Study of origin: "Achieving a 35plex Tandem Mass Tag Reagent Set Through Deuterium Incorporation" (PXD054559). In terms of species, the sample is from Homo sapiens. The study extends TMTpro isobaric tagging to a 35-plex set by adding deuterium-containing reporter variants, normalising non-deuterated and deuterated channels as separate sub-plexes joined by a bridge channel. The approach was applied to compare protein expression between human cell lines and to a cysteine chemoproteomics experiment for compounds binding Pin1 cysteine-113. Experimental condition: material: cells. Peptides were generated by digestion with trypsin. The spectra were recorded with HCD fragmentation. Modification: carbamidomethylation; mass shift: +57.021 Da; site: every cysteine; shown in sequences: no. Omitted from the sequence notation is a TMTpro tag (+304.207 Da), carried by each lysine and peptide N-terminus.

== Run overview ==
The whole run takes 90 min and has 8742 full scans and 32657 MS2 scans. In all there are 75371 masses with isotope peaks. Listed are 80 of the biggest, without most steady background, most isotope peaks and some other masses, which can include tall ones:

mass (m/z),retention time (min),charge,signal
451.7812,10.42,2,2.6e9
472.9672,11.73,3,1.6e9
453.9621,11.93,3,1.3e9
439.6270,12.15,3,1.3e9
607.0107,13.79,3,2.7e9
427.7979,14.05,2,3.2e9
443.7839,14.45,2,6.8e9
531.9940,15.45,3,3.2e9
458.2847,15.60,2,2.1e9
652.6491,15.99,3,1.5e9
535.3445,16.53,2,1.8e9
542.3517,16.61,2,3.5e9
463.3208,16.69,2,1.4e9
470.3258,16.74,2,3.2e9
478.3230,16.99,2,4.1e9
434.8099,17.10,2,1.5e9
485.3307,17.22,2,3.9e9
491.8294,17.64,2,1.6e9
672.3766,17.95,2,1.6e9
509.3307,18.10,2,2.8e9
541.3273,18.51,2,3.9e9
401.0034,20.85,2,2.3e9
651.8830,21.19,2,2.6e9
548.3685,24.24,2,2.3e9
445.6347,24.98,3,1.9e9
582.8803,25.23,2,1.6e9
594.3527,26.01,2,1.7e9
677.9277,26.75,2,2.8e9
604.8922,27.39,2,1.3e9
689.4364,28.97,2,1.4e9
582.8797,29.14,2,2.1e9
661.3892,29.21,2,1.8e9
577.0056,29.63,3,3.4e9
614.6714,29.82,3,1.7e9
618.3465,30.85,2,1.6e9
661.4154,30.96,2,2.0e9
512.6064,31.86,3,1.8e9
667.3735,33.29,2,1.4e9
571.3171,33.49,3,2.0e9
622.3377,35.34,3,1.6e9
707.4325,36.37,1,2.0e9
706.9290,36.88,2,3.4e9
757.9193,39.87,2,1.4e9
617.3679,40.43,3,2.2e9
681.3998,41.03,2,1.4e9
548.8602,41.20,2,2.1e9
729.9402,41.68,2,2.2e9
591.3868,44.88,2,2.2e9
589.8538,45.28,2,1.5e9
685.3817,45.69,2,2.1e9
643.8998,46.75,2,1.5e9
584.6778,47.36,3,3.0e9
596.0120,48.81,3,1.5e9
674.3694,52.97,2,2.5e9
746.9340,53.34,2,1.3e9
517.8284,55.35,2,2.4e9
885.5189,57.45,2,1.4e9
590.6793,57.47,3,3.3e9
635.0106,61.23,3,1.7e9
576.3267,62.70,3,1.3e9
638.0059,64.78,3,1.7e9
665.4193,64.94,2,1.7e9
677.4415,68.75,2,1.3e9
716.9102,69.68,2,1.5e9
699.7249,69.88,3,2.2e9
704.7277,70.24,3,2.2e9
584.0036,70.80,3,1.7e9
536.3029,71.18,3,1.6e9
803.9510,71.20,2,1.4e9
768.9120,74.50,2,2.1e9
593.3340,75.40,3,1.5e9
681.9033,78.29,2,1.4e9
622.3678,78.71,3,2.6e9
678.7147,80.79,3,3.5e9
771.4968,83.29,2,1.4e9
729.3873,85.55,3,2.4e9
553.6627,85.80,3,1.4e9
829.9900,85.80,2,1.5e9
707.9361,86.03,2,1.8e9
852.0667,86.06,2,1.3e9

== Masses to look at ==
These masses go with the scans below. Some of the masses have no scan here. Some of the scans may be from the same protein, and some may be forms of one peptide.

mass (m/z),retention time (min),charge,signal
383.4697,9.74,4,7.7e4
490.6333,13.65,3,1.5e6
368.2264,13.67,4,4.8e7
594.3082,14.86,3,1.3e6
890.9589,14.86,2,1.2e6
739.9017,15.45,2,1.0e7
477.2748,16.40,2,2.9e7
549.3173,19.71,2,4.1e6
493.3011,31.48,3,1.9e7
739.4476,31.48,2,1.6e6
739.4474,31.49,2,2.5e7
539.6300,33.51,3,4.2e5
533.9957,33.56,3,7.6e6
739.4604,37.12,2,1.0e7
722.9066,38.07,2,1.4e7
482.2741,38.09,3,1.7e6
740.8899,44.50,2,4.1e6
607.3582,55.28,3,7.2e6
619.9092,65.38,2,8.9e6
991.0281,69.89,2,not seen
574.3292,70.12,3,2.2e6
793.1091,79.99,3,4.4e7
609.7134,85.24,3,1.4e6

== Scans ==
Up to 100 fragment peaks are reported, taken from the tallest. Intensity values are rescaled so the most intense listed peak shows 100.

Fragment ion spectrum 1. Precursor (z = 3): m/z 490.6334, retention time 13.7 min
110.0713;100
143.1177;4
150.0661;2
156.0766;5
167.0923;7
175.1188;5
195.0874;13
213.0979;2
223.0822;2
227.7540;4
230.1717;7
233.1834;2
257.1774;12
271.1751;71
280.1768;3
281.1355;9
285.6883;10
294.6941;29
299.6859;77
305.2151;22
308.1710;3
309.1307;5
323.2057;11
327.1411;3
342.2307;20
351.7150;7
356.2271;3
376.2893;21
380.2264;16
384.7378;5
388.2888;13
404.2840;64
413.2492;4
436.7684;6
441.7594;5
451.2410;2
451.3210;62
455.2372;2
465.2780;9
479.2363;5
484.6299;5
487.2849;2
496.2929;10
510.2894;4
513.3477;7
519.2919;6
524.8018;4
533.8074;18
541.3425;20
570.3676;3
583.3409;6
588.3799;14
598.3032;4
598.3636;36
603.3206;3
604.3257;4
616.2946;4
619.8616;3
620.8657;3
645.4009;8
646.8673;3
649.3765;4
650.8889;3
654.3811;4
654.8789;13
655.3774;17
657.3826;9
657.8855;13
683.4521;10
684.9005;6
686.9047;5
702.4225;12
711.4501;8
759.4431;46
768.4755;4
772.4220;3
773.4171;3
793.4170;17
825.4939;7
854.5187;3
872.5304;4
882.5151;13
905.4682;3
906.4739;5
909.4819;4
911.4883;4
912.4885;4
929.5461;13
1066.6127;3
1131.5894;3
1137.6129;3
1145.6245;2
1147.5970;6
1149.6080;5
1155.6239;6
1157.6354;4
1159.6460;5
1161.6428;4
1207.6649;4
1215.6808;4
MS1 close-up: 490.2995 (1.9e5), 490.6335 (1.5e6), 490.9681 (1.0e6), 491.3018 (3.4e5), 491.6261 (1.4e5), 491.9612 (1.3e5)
Marked peaks: {"451.3210": "y1+ +K", "588.3799": "y2+ +H", "294.6941": "y2++", "645.4009": "y3+ +G", "323.2057": "y3++", "702.4225": "y4+ +G", "351.7150": "y4++", "759.4431": "y5+ +G", "380.2264": "y5++", "872.5304": "y6+ +I", "436.7684": "y6++", "929.5461": "y7+ +G", "465.2780": "y7++", "1066.6127": "y8+ +H", "533.8074": "y8++", "404.2840": "b1+ +V", "541.3425": "b2+ +H", "271.1751": "b2++", "598.3636": "b3+ +G", "299.6859": "b3++", "711.4501": "b4+ +I", "356.2271": "b4++", "768.4755": "b5+ +G", "384.7378": "b5++", "825.4939": "b6+ +G", "413.2492": "b6++", "882.5151": "b7+ +G", "441.7594": "b7++", "510.2894": "b8++ +H", "376.2893": "a1+", "513.3477": "a2+", "570.3676": "a3+", "683.4521": "a4+", "854.5187": "a7+", "484.6299": "precursor-H2O+++", "167.0923": "int. HG-CO", "195.0874": "int. HG", "308.1710": "int. HGI", "309.1307": "int. GGGH", "110.0713": "immonium H", "305.2151": "cleaved tag"}
Likeliest peptide: VHGIGGGHK
Probability: 0.99

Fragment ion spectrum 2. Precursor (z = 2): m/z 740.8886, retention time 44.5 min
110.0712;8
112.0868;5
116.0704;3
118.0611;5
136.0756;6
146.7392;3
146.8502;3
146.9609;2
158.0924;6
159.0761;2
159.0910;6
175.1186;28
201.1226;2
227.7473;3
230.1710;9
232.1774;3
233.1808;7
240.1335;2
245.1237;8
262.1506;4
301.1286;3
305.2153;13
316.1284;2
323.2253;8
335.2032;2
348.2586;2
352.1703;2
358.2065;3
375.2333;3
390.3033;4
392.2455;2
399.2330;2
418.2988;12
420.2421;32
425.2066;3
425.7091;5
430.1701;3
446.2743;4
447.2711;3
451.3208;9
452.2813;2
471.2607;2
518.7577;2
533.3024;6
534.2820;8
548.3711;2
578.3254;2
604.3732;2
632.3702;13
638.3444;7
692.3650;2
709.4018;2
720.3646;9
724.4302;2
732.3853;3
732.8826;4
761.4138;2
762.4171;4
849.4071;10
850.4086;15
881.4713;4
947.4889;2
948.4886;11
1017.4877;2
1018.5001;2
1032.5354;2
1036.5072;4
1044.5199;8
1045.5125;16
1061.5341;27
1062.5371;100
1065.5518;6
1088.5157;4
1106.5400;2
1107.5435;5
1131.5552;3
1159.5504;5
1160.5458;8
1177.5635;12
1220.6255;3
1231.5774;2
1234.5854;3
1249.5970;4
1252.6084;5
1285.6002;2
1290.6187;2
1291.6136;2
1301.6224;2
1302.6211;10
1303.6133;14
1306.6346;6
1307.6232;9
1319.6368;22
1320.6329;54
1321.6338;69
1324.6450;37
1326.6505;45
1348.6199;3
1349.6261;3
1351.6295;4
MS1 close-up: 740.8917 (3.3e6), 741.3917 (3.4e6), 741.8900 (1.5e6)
Marked peaks: {"175.1186": "y1+ +R", "262.1506": "y2+ +S", "375.2333": "y3+ +L", "446.2743": "y4+ +A", "533.3024": "y5+ +S", "632.3702": "y6+ +V", "761.4138": "y7+ +E", "947.4889": "y8+ +W", "1061.5341": "y9+ +N", "420.2421": "b1+ +N[Deamidated]", "534.2820": "b2+ +N", "720.3646": "b3+ +W", "849.4071": "b4+ +E", "1106.5400": "b7+ +VSA", "158.0924": "y1-NH3+", "245.1237": "y2-NH3+", "358.2065": "y3-NH3+", "1044.5199": "y9-NH3+", "1017.4877": "b6-H2O+", "392.2455": "a1+", "692.3650": "a3+", "430.1701": "int. NWE", "112.0868": "immonium R-NH3", "159.0910": "immonium W", "305.2153": "cleaved tag", "1018.5001": "b6-H2O+ isotope"}
Likeliest peptide: N[Deamidated]NWEVSALSR
Probability: 0.99

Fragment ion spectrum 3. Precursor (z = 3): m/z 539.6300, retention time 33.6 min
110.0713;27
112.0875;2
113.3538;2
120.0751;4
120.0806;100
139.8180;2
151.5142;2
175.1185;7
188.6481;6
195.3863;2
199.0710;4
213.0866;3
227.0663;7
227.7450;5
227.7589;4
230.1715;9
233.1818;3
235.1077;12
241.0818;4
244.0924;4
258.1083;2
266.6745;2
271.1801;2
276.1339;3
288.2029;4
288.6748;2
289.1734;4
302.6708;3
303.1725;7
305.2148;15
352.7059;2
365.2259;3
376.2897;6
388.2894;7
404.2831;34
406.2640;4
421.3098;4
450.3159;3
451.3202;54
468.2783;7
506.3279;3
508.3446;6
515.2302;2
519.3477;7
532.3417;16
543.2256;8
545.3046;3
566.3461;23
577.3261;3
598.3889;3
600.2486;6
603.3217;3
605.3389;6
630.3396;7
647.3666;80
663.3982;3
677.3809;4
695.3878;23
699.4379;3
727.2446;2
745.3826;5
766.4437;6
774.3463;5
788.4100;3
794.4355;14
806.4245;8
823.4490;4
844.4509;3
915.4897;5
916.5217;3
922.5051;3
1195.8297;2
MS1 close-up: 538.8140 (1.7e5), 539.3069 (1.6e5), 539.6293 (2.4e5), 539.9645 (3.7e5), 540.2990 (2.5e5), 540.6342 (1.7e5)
Marked peaks: {"451.3202": "y1+ +K", "566.3461": "y2+ +D", "695.3878": "y3+ +E", "823.4490": "y4+ +Q", "404.2831": "b1+ +V", "532.3417": "b2+ +Q", "647.3666": "b3+ +D", "794.4355": "b4+ +F", "922.5051": "b5+ +Q", "677.3809": "y3-H2O+", "806.4245": "y4-NH3+", "630.3396": "b3-NH3+", "376.2897": "a1+", "766.4437": "a4+", "244.0924": "int. QD", "258.1083": "int. QE", "276.1339": "int. FQ", "120.0806": "immonium F", "305.2148": "cleaved tag"}
Likeliest peptide: VQDFQEDK
Probability: 0.99
Likely co-fragmented peptide: YHVAVAEAGELR (3+, m/z 540.30): y1+ 175.1185, y2+ 288.2029, y5+ 545.3046, b2+ 605.3389, y7+ 745.3826, y8+ 844.4509, y9+ 915.4897

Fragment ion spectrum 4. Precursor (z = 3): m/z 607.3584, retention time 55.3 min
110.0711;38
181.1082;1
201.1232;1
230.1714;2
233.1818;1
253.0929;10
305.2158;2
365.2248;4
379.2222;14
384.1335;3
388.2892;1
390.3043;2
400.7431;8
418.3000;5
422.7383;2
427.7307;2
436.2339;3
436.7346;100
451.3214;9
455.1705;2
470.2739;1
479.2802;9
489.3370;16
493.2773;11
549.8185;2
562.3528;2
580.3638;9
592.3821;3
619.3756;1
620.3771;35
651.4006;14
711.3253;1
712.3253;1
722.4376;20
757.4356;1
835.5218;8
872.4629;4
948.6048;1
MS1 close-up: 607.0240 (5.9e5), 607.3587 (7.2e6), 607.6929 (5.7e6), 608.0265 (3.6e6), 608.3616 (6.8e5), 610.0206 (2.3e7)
Marked peaks: {"451.3214": "y1+ +K", "580.3638": "y2+ +E", "651.4006": "y3+ +A", "722.4376": "y4+ +A", "835.5218": "y5+ +I", "948.6048": "y6+ +I", "418.3000": "b1+ +I", "489.3370": "b2+ +A", "620.3771": "b3+ +M", "757.4356": "b4+ +H", "379.2222": "b4++", "872.4629": "b5+ +D", "436.7346": "b5++", "493.2773": "b6++ +I", "549.8185": "b7++ +I", "562.3528": "y2-H2O+", "427.7307": "b5-H2O++", "390.3043": "a1+", "592.3821": "a3+", "253.0929": "int. HD", "384.1335": "int. MHD", "455.1705": "int. AMHD", "110.0711": "immonium H", "305.2158": "cleaved tag"}
Likeliest peptide: IAMHDIIAAEK
Probability: 0.99

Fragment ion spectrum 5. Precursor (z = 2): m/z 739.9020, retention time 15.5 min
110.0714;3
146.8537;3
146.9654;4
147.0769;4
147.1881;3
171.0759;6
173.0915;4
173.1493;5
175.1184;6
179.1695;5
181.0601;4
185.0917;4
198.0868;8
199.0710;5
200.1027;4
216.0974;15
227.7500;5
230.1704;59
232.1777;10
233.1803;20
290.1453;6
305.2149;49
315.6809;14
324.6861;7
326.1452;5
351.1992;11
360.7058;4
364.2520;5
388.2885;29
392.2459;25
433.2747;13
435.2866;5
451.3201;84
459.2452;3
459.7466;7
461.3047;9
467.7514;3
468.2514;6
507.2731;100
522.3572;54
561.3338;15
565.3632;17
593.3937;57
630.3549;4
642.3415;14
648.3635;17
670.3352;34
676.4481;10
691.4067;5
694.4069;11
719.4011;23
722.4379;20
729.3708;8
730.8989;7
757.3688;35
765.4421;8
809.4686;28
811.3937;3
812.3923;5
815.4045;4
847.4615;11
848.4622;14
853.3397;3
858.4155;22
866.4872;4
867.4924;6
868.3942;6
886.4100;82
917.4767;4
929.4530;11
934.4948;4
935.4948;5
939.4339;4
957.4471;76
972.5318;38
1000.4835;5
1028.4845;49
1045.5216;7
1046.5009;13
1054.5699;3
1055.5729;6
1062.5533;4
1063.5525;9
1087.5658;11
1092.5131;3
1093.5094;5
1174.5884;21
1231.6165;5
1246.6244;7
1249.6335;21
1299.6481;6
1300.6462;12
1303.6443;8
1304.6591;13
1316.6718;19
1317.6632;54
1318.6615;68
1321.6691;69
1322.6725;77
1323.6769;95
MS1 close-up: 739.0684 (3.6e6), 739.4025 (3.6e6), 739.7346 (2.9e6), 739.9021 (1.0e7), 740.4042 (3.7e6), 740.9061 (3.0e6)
Marked peaks: {"451.3201": "y1+ +K", "522.3572": "y2+ +A", "593.3937": "y3+ +A", "722.4379": "y4+ +E", "809.4686": "y5+ +S", "972.5318": "y6+ +Y", "1087.5658": "y7+ +D", "392.2459": "b1+ +S", "507.2731": "b2+ +D", "670.3352": "b3+ +Y", "757.3688": "b4+ +S", "886.4100": "b5+ +E", "957.4471": "b6+ +A", "1028.4845": "b7+ +A", "868.3942": "b5-H2O+", "939.4339": "b6-H2O+", "364.2520": "a1+", "642.3415": "a3+", "729.3708": "a4+", "858.4155": "a5+", "929.4530": "a6+", "1000.4835": "a7+", "730.8989": "precursor-H2O++", "305.2149": "cleaved tag"}
Likeliest peptide: SDYSEAAK
Probability: 0.99

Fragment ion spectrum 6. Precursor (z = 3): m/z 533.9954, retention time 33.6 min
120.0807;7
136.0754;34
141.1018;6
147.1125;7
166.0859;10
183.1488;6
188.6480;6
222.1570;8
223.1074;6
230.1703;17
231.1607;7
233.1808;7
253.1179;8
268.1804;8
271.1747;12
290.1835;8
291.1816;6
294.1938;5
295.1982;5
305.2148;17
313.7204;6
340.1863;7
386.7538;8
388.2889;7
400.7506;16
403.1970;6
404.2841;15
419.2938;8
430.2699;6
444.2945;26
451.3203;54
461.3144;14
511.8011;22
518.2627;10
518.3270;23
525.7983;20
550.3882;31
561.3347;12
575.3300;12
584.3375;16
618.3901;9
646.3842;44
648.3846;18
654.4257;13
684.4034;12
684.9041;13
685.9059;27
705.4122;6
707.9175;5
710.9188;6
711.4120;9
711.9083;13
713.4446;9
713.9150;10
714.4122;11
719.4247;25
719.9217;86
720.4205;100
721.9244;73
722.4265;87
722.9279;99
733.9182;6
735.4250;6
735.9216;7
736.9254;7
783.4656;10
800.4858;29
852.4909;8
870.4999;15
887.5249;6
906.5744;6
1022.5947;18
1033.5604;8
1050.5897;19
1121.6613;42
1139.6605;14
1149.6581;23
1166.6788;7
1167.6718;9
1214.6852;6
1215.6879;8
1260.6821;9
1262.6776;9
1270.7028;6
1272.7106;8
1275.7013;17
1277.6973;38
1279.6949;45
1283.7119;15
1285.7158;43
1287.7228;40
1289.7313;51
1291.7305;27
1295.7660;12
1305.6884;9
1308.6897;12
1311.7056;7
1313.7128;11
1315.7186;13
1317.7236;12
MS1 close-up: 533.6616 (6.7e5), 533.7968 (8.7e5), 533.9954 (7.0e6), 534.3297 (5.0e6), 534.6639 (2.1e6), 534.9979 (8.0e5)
Marked peaks: {"451.3203": "y1+ +K", "550.3882": "y2+ +V", "713.4446": "y3+ +Y", "1139.6605": "y7+", "461.3144": "b1+ +R", "231.1607": "b1++", "800.4858": "b4+ +PLE", "400.7506": "b4++", "887.5249": "b5+ +S", "1050.5897": "b6+ +Y", "525.7983": "b6++", "1149.6581": "b7+ +V", "575.3300": "b7++", "1121.6613": "y7-H2O+", "561.3347": "y7-H2O++", "271.1747": "b2-NH3++", "654.4257": "b3-NH3+", "783.4656": "b4-NH3+", "870.4999": "b5-NH3+", "1033.5604": "b6-NH3+", "1022.5947": "a6+", "340.1863": "int. PLE", "136.0754": "immonium Y", "305.2148": "cleaved tag"}
Likeliest peptide: RPLESYVK
Probability: 0.98

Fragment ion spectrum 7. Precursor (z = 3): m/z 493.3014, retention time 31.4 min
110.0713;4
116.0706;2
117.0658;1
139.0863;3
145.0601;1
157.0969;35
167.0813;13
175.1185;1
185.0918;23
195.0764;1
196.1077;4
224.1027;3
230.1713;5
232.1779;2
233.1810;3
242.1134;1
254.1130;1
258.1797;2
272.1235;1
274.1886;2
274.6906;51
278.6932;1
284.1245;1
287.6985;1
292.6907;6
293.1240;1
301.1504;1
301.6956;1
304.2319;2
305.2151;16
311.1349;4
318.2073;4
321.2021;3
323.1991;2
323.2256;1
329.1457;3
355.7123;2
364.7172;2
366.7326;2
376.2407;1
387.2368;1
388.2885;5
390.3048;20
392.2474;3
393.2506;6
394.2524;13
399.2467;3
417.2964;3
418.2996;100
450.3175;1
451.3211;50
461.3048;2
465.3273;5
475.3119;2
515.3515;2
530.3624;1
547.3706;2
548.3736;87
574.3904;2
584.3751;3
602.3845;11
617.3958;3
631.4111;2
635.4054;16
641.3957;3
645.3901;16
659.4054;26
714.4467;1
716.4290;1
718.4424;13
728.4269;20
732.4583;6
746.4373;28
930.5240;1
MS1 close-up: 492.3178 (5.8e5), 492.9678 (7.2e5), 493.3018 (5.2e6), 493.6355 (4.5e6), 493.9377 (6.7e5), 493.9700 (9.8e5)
Marked peaks: {"451.3211": "y1+ +K", "548.3736": "y2+ +P", "274.6906": "y2++", "635.4054": "y3+ +S", "318.2073": "y3++", "732.4583": "y4+ +P", "366.7326": "y4++", "418.2996": "b1+ +L", "515.3515": "b2+ +P", "602.3845": "b3+ +S", "659.4054": "b4+ +G", "746.4373": "b5+ +S", "930.5240": "b7+ +PS", "530.3624": "y2-H2O+", "617.3958": "y3-H2O+", "714.4467": "y4-H2O+", "584.3751": "b3-H2O+", "641.3957": "b4-H2O+", "728.4269": "b5-H2O+", "390.3048": "a1+", "574.3904": "a3+", "631.4111": "a4+", "718.4424": "a5+", "117.0658": "int. SG-CO", "145.0601": "int. SG", "157.0969": "int. PS-CO", "167.0813": "int. PS-H2O", "185.0918": "int. PS", "224.1027": "int. PSG-H2O", "242.1134": "int. PSG", "254.1130": "int. SPS-H2O", "272.1235": "int. SPS", "329.1457": "int. PSGS", "305.2151": "cleaved tag"}
Likeliest peptide: LPSGSPSPK
Probability: 0.99

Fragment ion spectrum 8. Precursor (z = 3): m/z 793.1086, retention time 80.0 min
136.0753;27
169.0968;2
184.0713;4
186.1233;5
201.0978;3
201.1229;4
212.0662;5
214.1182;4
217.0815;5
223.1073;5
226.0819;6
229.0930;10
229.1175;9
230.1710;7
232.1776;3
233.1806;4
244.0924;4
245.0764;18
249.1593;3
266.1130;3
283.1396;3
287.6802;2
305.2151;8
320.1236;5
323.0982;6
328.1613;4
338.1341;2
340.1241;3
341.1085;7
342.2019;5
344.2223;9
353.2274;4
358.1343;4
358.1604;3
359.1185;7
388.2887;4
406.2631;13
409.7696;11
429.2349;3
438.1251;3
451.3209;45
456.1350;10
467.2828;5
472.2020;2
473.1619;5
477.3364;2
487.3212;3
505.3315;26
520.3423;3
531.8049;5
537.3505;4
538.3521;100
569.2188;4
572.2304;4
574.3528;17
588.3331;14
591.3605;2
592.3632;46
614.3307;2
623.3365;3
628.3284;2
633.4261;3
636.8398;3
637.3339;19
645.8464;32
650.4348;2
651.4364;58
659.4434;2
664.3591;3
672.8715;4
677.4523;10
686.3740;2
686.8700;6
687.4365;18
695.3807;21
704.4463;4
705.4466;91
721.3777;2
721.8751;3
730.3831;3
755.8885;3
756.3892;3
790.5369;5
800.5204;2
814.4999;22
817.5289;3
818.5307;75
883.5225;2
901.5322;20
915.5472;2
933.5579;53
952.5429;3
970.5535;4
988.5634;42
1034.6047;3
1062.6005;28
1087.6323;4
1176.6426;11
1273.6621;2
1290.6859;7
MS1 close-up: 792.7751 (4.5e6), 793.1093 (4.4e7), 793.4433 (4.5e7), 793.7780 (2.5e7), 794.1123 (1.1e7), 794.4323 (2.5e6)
Marked peaks: {"451.3209": "y1+ +K", "538.3521": "y2+ +S", "651.4364": "y3+ +L", "814.4999": "y4+ +Y", "901.5322": "y5+ +S", "988.5634": "y6+ +S", "1087.6323": "y7+ +V", "406.2631": "b1+ +T", "505.3315": "b2+ +V", "592.3632": "b3+ +S", "705.4466": "b4+ +L", "818.5307": "b5+ +L", "933.5579": "b6+ +D", "1062.6005": "b7+ +E", "1176.6426": "b8+ +N", "1290.6859": "b9+ +N", "520.3423": "y2-H2O+", "633.4261": "y3-H2O+", "883.5225": "y5-H2O+", "970.5535": "y6-H2O+", "487.3212": "b2-H2O+", "574.3528": "b3-H2O+", "687.4365": "b4-H2O+", "800.5204": "b5-H2O+", "915.5472": "b6-H2O+", "1273.6621": "b9-NH3+", "477.3364": "a2+", "677.4523": "a4+", "790.5369": "a5+", "1034.6047": "a7+", "186.1233": "int. NV-CO", "201.0978": "int. NN-CO", "201.1229": "int. SL", "214.1182": "int. NV", "217.0815": "int. DE-CO", "226.0819": "int. EN-H2O", "229.0930": "int. NN", "229.1175": "int. LD", "244.0924": "int. EN", "245.0764": "int. DE", "320.1236": "int. SSY-H2O", "328.1613": "int. NNV", "338.1341": "int. SSY", "340.1241": "int. ENN-H2O", "341.1085": "int. DEN-H2O", "342.2019": "int. LLD", "358.1343": "int. ENN", "358.1604": "int. LDE", "359.1185": "int. DEN", "429.2349": "int. SLLD", "472.2020": "int. LDEN", "473.1619": "int. DENN", "136.0753": "immonium Y", "305.2151": "cleaved tag"}
Likeliest peptide: TVSLLDENNVSSYLSK
Probability: 0.99

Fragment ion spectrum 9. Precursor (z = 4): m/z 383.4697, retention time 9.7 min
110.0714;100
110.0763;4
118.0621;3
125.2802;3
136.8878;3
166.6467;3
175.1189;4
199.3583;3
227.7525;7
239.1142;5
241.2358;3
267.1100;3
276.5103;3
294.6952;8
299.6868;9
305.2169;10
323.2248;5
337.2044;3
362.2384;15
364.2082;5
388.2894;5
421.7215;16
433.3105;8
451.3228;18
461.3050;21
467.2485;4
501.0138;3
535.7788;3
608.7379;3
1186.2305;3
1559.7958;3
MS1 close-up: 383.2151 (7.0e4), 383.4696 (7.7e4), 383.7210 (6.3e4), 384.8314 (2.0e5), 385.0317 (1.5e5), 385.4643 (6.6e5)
Marked peaks: {"451.3228": "y1+ +K", "294.6952": "y2++ +H", "467.2485": "y5++ +EDT", "535.7788": "y6++ +H", "362.2384": "b1+ +G", "461.3050": "b2+ +V", "299.6868": "b3++ +H", "364.2082": "b4++ +E", "421.7215": "b5++ +D", "433.3105": "a2+", "239.1142": "int. TH", "267.1100": "int. HE", "110.0714": "immonium H", "305.2169": "cleaved tag"}
Likeliest peptide: GVHEDTHK
Probability: 0.99

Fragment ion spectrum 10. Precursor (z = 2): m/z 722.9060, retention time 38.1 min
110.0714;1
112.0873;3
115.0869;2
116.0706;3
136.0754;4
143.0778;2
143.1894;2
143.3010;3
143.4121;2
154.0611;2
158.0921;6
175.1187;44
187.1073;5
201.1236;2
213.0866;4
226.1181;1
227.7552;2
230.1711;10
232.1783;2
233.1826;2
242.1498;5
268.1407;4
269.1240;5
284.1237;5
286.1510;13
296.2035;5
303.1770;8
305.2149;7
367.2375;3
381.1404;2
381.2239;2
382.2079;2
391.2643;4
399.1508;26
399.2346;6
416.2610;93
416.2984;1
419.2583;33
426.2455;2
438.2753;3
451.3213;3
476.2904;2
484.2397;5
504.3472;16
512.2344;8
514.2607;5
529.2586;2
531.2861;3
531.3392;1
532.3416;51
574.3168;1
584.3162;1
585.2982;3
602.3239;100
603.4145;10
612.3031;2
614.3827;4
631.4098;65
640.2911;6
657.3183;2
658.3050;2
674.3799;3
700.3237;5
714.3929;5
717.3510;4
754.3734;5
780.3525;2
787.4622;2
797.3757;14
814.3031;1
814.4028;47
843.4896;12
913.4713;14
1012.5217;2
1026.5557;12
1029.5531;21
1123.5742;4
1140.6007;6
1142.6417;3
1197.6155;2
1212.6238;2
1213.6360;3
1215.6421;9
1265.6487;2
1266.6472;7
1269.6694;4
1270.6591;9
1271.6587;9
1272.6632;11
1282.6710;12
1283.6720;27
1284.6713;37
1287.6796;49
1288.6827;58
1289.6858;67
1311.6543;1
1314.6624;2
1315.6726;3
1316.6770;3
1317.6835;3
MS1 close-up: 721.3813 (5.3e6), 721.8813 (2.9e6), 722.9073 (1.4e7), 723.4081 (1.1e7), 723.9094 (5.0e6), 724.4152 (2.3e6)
Marked peaks: {"175.1187": "y1+ +R", "303.1770": "y2+ +Q", "416.2610": "y3+ +I", "531.2861": "y4+ +D", "602.3239": "y5+ +A", "717.3510": "y6+ +D", "814.4028": "y7+ +P", "913.4713": "y8+ +V", "1026.5557": "y9+ +L", "419.2583": "b1+ +N", "532.3416": "b2+ +L", "631.4098": "b3+ +V", "843.4896": "b5+ +PD", "1029.5531": "b7+ +AD", "1142.6417": "b8+ +I", "158.0921": "y1-NH3+", "286.1510": "y2-NH3+", "399.2346": "y3-NH3+", "514.2607": "y4-NH3+", "584.3162": "y5-H2O+", "585.2982": "y5-NH3+", "700.3237": "y6-NH3+", "797.3757": "y7-NH3+", "614.3827": "b3-NH3+", "1012.5217": "b7-NH3+", "391.2643": "a1+", "504.3472": "a2+", "603.4145": "a3+", "714.3929": "precursor-NH3++", "213.0866": "int. PD", "242.1498": "int. IQ", "284.1237": "int. PDA", "399.1508": "int. PDAD", "512.2344": "int. PDADI", "640.2911": "int. PDADIQ", "112.0873": "immonium R-NH3", "305.2149": "cleaved tag"}
Likeliest peptide: NLVPDADIQR
Probability: 0.99

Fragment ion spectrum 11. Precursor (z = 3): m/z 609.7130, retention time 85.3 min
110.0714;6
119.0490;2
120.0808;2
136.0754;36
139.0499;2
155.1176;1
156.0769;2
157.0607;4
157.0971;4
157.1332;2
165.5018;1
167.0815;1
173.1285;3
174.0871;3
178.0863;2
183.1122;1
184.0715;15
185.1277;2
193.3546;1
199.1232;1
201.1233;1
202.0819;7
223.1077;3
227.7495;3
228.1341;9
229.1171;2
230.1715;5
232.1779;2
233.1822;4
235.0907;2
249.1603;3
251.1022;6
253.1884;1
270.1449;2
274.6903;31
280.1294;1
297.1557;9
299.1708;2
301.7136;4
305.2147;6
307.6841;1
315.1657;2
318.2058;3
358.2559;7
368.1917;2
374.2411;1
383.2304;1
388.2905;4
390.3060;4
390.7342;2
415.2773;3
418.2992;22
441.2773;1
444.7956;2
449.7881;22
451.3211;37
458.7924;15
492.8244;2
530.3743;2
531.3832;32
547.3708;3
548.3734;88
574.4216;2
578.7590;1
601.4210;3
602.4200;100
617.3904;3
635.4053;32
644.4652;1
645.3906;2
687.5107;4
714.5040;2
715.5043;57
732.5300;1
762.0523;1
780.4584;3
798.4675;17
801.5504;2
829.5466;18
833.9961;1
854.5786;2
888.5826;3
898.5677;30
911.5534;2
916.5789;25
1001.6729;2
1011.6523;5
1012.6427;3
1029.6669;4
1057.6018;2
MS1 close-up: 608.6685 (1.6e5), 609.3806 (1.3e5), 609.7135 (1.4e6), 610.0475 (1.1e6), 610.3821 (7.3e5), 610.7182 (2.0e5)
Marked peaks: {"451.3211": "y1+ +K", "548.3734": "y2+ +P", "274.6903": "y2++", "635.4053": "y3+ +S", "318.2058": "y3++", "798.4675": "y4+ +Y", "911.5534": "y5+ +L", "418.2992": "b1+ +L", "531.3832": "b2+ +L", "602.4200": "b3+ +A", "715.5043": "b4+ +L", "829.5466": "b5+ +N", "916.5789": "b6+ +S", "1029.6669": "b7+ +L", "617.3904": "y3-H2O+", "780.4584": "y4-H2O+", "390.7342": "y4-H2O++", "898.5677": "b6-H2O+", "1011.6523": "b7-H2O+", "1012.6427": "b7-NH3+", "390.3060": "a1+", "574.4216": "a3+", "687.5107": "a4+", "801.5504": "a5+", "888.5826": "a6+", "1001.6729": "a7+", "157.1332": "int. LA-CO", "173.1285": "int. SL-CO", "174.0871": "int. NS-CO", "183.1122": "int. SL-H2O", "184.0715": "int. NS-H2O", "185.1277": "int. LA", "201.1233": "int. SL", "202.0819": "int. NS", "223.1077": "int. YS-CO", "228.1341": "int. LN", "251.1022": "int. YS", "297.1557": "int. LNS-H2O", "299.1708": "int. ALN", "315.1657": "int. LNS", "136.0754": "immonium Y", "305.2147": "cleaved tag"}
Likeliest peptide: LLALNSLYSPK
Probability: 0.99

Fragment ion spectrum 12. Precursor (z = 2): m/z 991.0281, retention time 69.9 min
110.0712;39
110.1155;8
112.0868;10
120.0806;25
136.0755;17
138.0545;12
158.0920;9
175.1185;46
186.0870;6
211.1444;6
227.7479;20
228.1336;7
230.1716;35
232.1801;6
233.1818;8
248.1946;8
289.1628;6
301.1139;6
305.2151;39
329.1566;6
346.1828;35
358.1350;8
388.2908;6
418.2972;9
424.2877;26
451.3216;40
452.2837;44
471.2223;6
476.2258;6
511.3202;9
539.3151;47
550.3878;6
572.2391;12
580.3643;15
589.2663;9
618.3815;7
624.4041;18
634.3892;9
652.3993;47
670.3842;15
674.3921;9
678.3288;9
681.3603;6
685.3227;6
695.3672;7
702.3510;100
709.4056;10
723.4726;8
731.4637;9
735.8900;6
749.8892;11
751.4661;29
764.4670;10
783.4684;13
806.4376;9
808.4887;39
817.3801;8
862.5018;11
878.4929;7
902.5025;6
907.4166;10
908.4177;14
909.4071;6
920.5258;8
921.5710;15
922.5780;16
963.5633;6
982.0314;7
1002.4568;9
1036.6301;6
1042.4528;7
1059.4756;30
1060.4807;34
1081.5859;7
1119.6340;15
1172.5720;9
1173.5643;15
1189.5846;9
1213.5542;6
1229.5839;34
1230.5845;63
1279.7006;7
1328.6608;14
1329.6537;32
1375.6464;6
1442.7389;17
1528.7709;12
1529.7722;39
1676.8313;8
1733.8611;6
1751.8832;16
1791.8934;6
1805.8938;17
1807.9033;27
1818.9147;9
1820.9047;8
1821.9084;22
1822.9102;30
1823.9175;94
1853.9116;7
Marked peaks: no ion series assigned
Likeliest peptide: unknown

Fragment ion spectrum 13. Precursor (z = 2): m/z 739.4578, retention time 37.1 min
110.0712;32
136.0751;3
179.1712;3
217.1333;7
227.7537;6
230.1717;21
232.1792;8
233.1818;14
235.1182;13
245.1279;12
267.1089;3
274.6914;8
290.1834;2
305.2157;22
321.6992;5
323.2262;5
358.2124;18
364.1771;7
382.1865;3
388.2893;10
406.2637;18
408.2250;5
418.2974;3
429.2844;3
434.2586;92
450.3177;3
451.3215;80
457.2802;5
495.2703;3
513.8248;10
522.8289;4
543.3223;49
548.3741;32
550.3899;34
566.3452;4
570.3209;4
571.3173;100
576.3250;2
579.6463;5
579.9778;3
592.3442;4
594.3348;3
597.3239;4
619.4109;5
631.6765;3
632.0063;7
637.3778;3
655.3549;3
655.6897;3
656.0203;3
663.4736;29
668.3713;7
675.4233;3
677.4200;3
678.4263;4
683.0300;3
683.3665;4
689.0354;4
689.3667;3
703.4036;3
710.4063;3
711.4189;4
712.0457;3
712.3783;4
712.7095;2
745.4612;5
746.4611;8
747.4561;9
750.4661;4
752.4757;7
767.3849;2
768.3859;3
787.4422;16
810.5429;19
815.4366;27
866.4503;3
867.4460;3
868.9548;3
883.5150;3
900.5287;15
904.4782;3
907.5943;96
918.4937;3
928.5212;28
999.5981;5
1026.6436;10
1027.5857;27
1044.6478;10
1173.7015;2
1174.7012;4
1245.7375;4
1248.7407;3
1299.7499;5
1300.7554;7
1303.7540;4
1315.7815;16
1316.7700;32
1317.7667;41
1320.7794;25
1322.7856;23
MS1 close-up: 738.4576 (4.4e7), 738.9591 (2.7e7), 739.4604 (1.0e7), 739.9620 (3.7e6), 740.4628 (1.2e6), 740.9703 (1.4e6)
Marked peaks: {"451.3215": "y1+ +K", "550.3899": "y2+ +V", "663.4736": "y3+ +L", "810.5429": "y4+ +F", "907.5943": "y5+ +P", "1044.6478": "y6+ +H", "522.8289": "y6++", "434.2586": "b1+ +E", "571.3173": "b2+ +H", "668.3713": "b3+ +P", "815.4366": "b4+ +F", "408.2250": "b4++", "928.5212": "b5+ +L", "1027.5857": "b6+ +V", "406.2637": "a1+", "543.3223": "a2+", "787.4422": "a4+", "900.5287": "a5+", "999.5981": "a6+", "217.1333": "int. PF-CO", "235.1182": "int. HP", "245.1279": "int. PF", "358.2124": "int. PFL", "382.1865": "int. HPF", "457.2802": "int. PFLV", "495.2703": "int. HPFL", "110.0712": "immonium H", "305.2157": "cleaved tag"}
Likeliest peptide: EHPFLVK
Probability: 0.99

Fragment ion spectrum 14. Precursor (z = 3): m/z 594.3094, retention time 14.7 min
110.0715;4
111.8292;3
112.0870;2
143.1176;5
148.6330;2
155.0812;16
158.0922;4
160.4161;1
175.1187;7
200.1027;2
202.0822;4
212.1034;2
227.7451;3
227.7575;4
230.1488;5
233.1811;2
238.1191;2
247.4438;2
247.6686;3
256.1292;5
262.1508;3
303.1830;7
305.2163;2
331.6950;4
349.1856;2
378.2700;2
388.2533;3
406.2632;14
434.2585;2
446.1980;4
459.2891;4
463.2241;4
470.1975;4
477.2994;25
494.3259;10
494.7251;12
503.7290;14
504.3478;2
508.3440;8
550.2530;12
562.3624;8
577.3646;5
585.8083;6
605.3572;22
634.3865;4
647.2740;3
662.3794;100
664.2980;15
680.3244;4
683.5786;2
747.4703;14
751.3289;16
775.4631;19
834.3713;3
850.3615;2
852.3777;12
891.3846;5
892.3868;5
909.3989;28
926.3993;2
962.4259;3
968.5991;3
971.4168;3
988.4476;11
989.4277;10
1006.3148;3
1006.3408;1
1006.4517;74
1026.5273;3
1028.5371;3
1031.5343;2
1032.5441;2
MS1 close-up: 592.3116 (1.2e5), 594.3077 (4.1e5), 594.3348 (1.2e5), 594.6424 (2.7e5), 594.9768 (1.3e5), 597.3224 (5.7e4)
Marked peaks: {"175.1187": "y1+ +R", "262.1508": "y2+ +S", "349.1856": "y3+ +S", "463.2241": "y4+ +N", "550.2530": "y5+ +S", "664.2980": "y6+ +N", "751.3289": "y7+ +S", "852.3777": "y8+ +T", "909.3989": "y9+ +G", "1006.4517": "y10+ +P", "503.7290": "y10++", "406.2632": "b1+ +T", "477.2994": "b2+ +A", "605.3572": "b3+ +Q", "662.3794": "b4+ +G", "775.4631": "b5+ +L", "158.0922": "y1-NH3+", "446.1980": "y4-NH3+", "647.2740": "y6-NH3+", "834.3713": "y8-H2O+", "891.3846": "y9-H2O+", "988.4476": "y10-H2O+", "989.4277": "y10-NH3+", "494.7251": "y10-H2O++", "459.2891": "b2-H2O+", "378.2700": "a1+", "577.3646": "a3+", "634.3865": "a4+", "747.4703": "a5+", "155.0812": "int. PG", "200.1027": "int. AQ", "202.0822": "int. SN", "238.1191": "int. PGT-H2O", "256.1292": "int. PGT", "112.0870": "immonium R-NH3", "305.2163": "cleaved tag", "892.3868": "y9-H2O+ isotope"}
Likeliest peptide: TAQGLPGTSNSNSSR
Probability: 0.99

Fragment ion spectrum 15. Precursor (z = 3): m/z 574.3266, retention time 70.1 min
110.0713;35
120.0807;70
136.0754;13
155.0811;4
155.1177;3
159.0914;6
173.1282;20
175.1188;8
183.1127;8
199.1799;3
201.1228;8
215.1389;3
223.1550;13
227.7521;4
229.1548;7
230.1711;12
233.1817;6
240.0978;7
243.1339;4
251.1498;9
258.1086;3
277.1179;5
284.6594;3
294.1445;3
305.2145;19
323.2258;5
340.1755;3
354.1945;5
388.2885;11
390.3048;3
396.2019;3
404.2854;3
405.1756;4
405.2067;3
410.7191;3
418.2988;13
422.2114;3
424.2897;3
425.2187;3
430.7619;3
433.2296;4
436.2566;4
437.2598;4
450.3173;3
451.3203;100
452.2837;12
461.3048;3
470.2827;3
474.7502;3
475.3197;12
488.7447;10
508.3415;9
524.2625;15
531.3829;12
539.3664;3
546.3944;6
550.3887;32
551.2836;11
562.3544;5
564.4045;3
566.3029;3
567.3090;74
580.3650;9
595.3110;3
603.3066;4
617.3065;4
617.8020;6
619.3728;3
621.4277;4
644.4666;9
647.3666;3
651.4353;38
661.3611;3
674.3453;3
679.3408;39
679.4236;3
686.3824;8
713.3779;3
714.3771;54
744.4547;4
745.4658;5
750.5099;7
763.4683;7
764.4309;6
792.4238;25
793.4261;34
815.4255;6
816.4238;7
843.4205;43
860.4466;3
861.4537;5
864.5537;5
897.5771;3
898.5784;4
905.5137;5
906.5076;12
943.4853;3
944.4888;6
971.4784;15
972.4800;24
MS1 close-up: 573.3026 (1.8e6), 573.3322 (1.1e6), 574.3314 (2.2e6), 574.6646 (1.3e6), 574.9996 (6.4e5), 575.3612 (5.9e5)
Marked peaks: {"451.3203": "y1+ +K", "550.3887": "y2+ +V", "651.4353": "y3+ +T", "750.5099": "y4+ +V", "452.2837": "b1+ +F", "567.3090": "b2+ +D", "714.3771": "b3+ +F", "843.4205": "b4+ +E", "971.4784": "b5+ +Q", "424.2897": "a1+", "686.3824": "a3+", "815.4255": "a4+", "943.4853": "a5+", "173.1282": "int. VT-CO", "183.1127": "int. VT-H2O", "201.1228": "int. VT", "240.0978": "int. EQ-H2O", "258.1086": "int. EQ", "277.1179": "int. FE", "405.1756": "int. FEQ", "120.0807": "immonium F", "305.2145": "cleaved tag"}
Likeliest peptide: FDFEQVTVK
Probability: 0.90

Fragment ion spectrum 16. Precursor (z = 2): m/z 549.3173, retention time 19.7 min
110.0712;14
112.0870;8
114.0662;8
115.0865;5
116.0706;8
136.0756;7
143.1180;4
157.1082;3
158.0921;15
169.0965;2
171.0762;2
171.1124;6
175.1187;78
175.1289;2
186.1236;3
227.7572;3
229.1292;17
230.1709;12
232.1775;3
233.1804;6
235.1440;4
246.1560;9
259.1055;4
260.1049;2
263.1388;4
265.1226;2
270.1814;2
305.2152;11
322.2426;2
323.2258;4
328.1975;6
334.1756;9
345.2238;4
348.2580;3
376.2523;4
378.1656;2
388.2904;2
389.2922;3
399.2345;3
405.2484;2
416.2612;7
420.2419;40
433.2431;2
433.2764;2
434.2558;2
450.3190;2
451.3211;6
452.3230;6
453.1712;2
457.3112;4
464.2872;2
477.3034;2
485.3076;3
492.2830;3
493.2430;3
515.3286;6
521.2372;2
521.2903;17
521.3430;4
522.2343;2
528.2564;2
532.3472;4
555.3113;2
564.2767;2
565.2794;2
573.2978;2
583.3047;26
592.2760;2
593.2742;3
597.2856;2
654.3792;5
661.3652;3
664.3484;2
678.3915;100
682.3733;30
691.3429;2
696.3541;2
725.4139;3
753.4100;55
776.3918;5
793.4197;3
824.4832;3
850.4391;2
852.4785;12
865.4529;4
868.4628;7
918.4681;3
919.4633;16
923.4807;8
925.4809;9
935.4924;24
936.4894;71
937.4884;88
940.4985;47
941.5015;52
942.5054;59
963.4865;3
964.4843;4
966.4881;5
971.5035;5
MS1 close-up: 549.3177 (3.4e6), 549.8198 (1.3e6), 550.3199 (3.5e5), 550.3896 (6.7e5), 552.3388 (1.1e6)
Marked peaks: {"175.1187": "y1+ +R", "246.1560": "y2+ +A", "345.2238": "y3+ +V", "416.2612": "y4+ +A", "515.3286": "y5+ +V", "678.3915": "y6+ +Y", "420.2419": "b1+ +D", "583.3047": "b2+ +Y", "682.3733": "b3+ +V", "753.4100": "b4+ +A", "852.4785": "b5+ +V", "157.1082": "y1-H2O+", "158.0921": "y1-NH3+", "229.1292": "y2-NH3+", "328.1975": "y3-NH3+", "399.2345": "y4-NH3+", "661.3652": "y6-NH3+", "555.3113": "a2+", "654.3792": "a3+", "725.4139": "a4+", "824.4832": "a5+", "270.1814": "int. VAV", "334.1756": "int. YVA", "433.2431": "int. YVAV", "112.0870": "immonium R-NH3", "136.0756": "immonium Y", "305.2152": "cleaved tag"}
Likeliest peptide: DYVAVAR
Probability: 0.99

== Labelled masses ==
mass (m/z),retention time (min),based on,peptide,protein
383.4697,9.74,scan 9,GVHEDTHK,XPC
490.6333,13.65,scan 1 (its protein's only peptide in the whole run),VHGIGGGHK,MRPL2 (rests on one peptide)
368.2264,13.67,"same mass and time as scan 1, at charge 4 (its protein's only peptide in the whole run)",VHGIGGGHK,MRPL2 (rests on one peptide)
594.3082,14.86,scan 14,TAQGLPGTSNSNSSR,USP36
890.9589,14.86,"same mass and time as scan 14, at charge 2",TAQGLPGTSNSNSSR,USP36
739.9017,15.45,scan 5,SDYSEAAK,PRKDC
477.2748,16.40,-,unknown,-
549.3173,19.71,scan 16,DYVAVAR,PRKDC
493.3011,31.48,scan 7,LPSGSPSPK,USP36
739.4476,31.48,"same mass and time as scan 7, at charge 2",LPSGSPSPK,USP36
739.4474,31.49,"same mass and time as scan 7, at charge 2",LPSGSPSPK,USP36
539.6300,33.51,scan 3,VQDFQEDK,PHYH
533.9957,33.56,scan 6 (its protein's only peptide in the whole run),RPLESYVK,GALNT1 (rests on one peptide)
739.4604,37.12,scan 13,EHPFLVK,PRKDC
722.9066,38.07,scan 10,NLVPDADIQR,PHYH
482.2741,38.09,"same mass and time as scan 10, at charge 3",NLVPDADIQR,PHYH
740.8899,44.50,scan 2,N[Deamidated]NWEVSALSR,PRKDC
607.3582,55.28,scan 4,IAMHDIIAAEK,PRKDC
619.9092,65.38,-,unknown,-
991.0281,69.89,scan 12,unknown,-
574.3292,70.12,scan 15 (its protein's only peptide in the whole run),FDFEQVTVK,DGCR8 (rests on one peptide)
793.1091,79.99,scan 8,TVSLLDENNVSSYLSK,PRKDC
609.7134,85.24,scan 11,LLALNSLYSPK,PRKDC

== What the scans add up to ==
- Scans 2, 4, 5, 8, 11, 13 and 16: 7 peptides of DNA-dependent protein kinase catalytic subunit (PRKDC, P78527). These scans cover residues 811-820, 1301-1311, 2539-2549, 2963-2970, 3303-3318, 3747-3753 and 4076-4082 of its 4128 residues.
- Scans 3 and 10: 2 peptides of Phytanoyl-CoA dioxygenase, peroxisomal (PHYH, O14832). These scans cover residues 71-80 and 121-128 of its 338 residues.
- Scans 7 and 14: 2 peptides of Ubiquitin carboxyl-terminal hydrolase 36 (USP36, Q9P275). These scans cover residues 509-517 and 549-563 of its 1123 residues.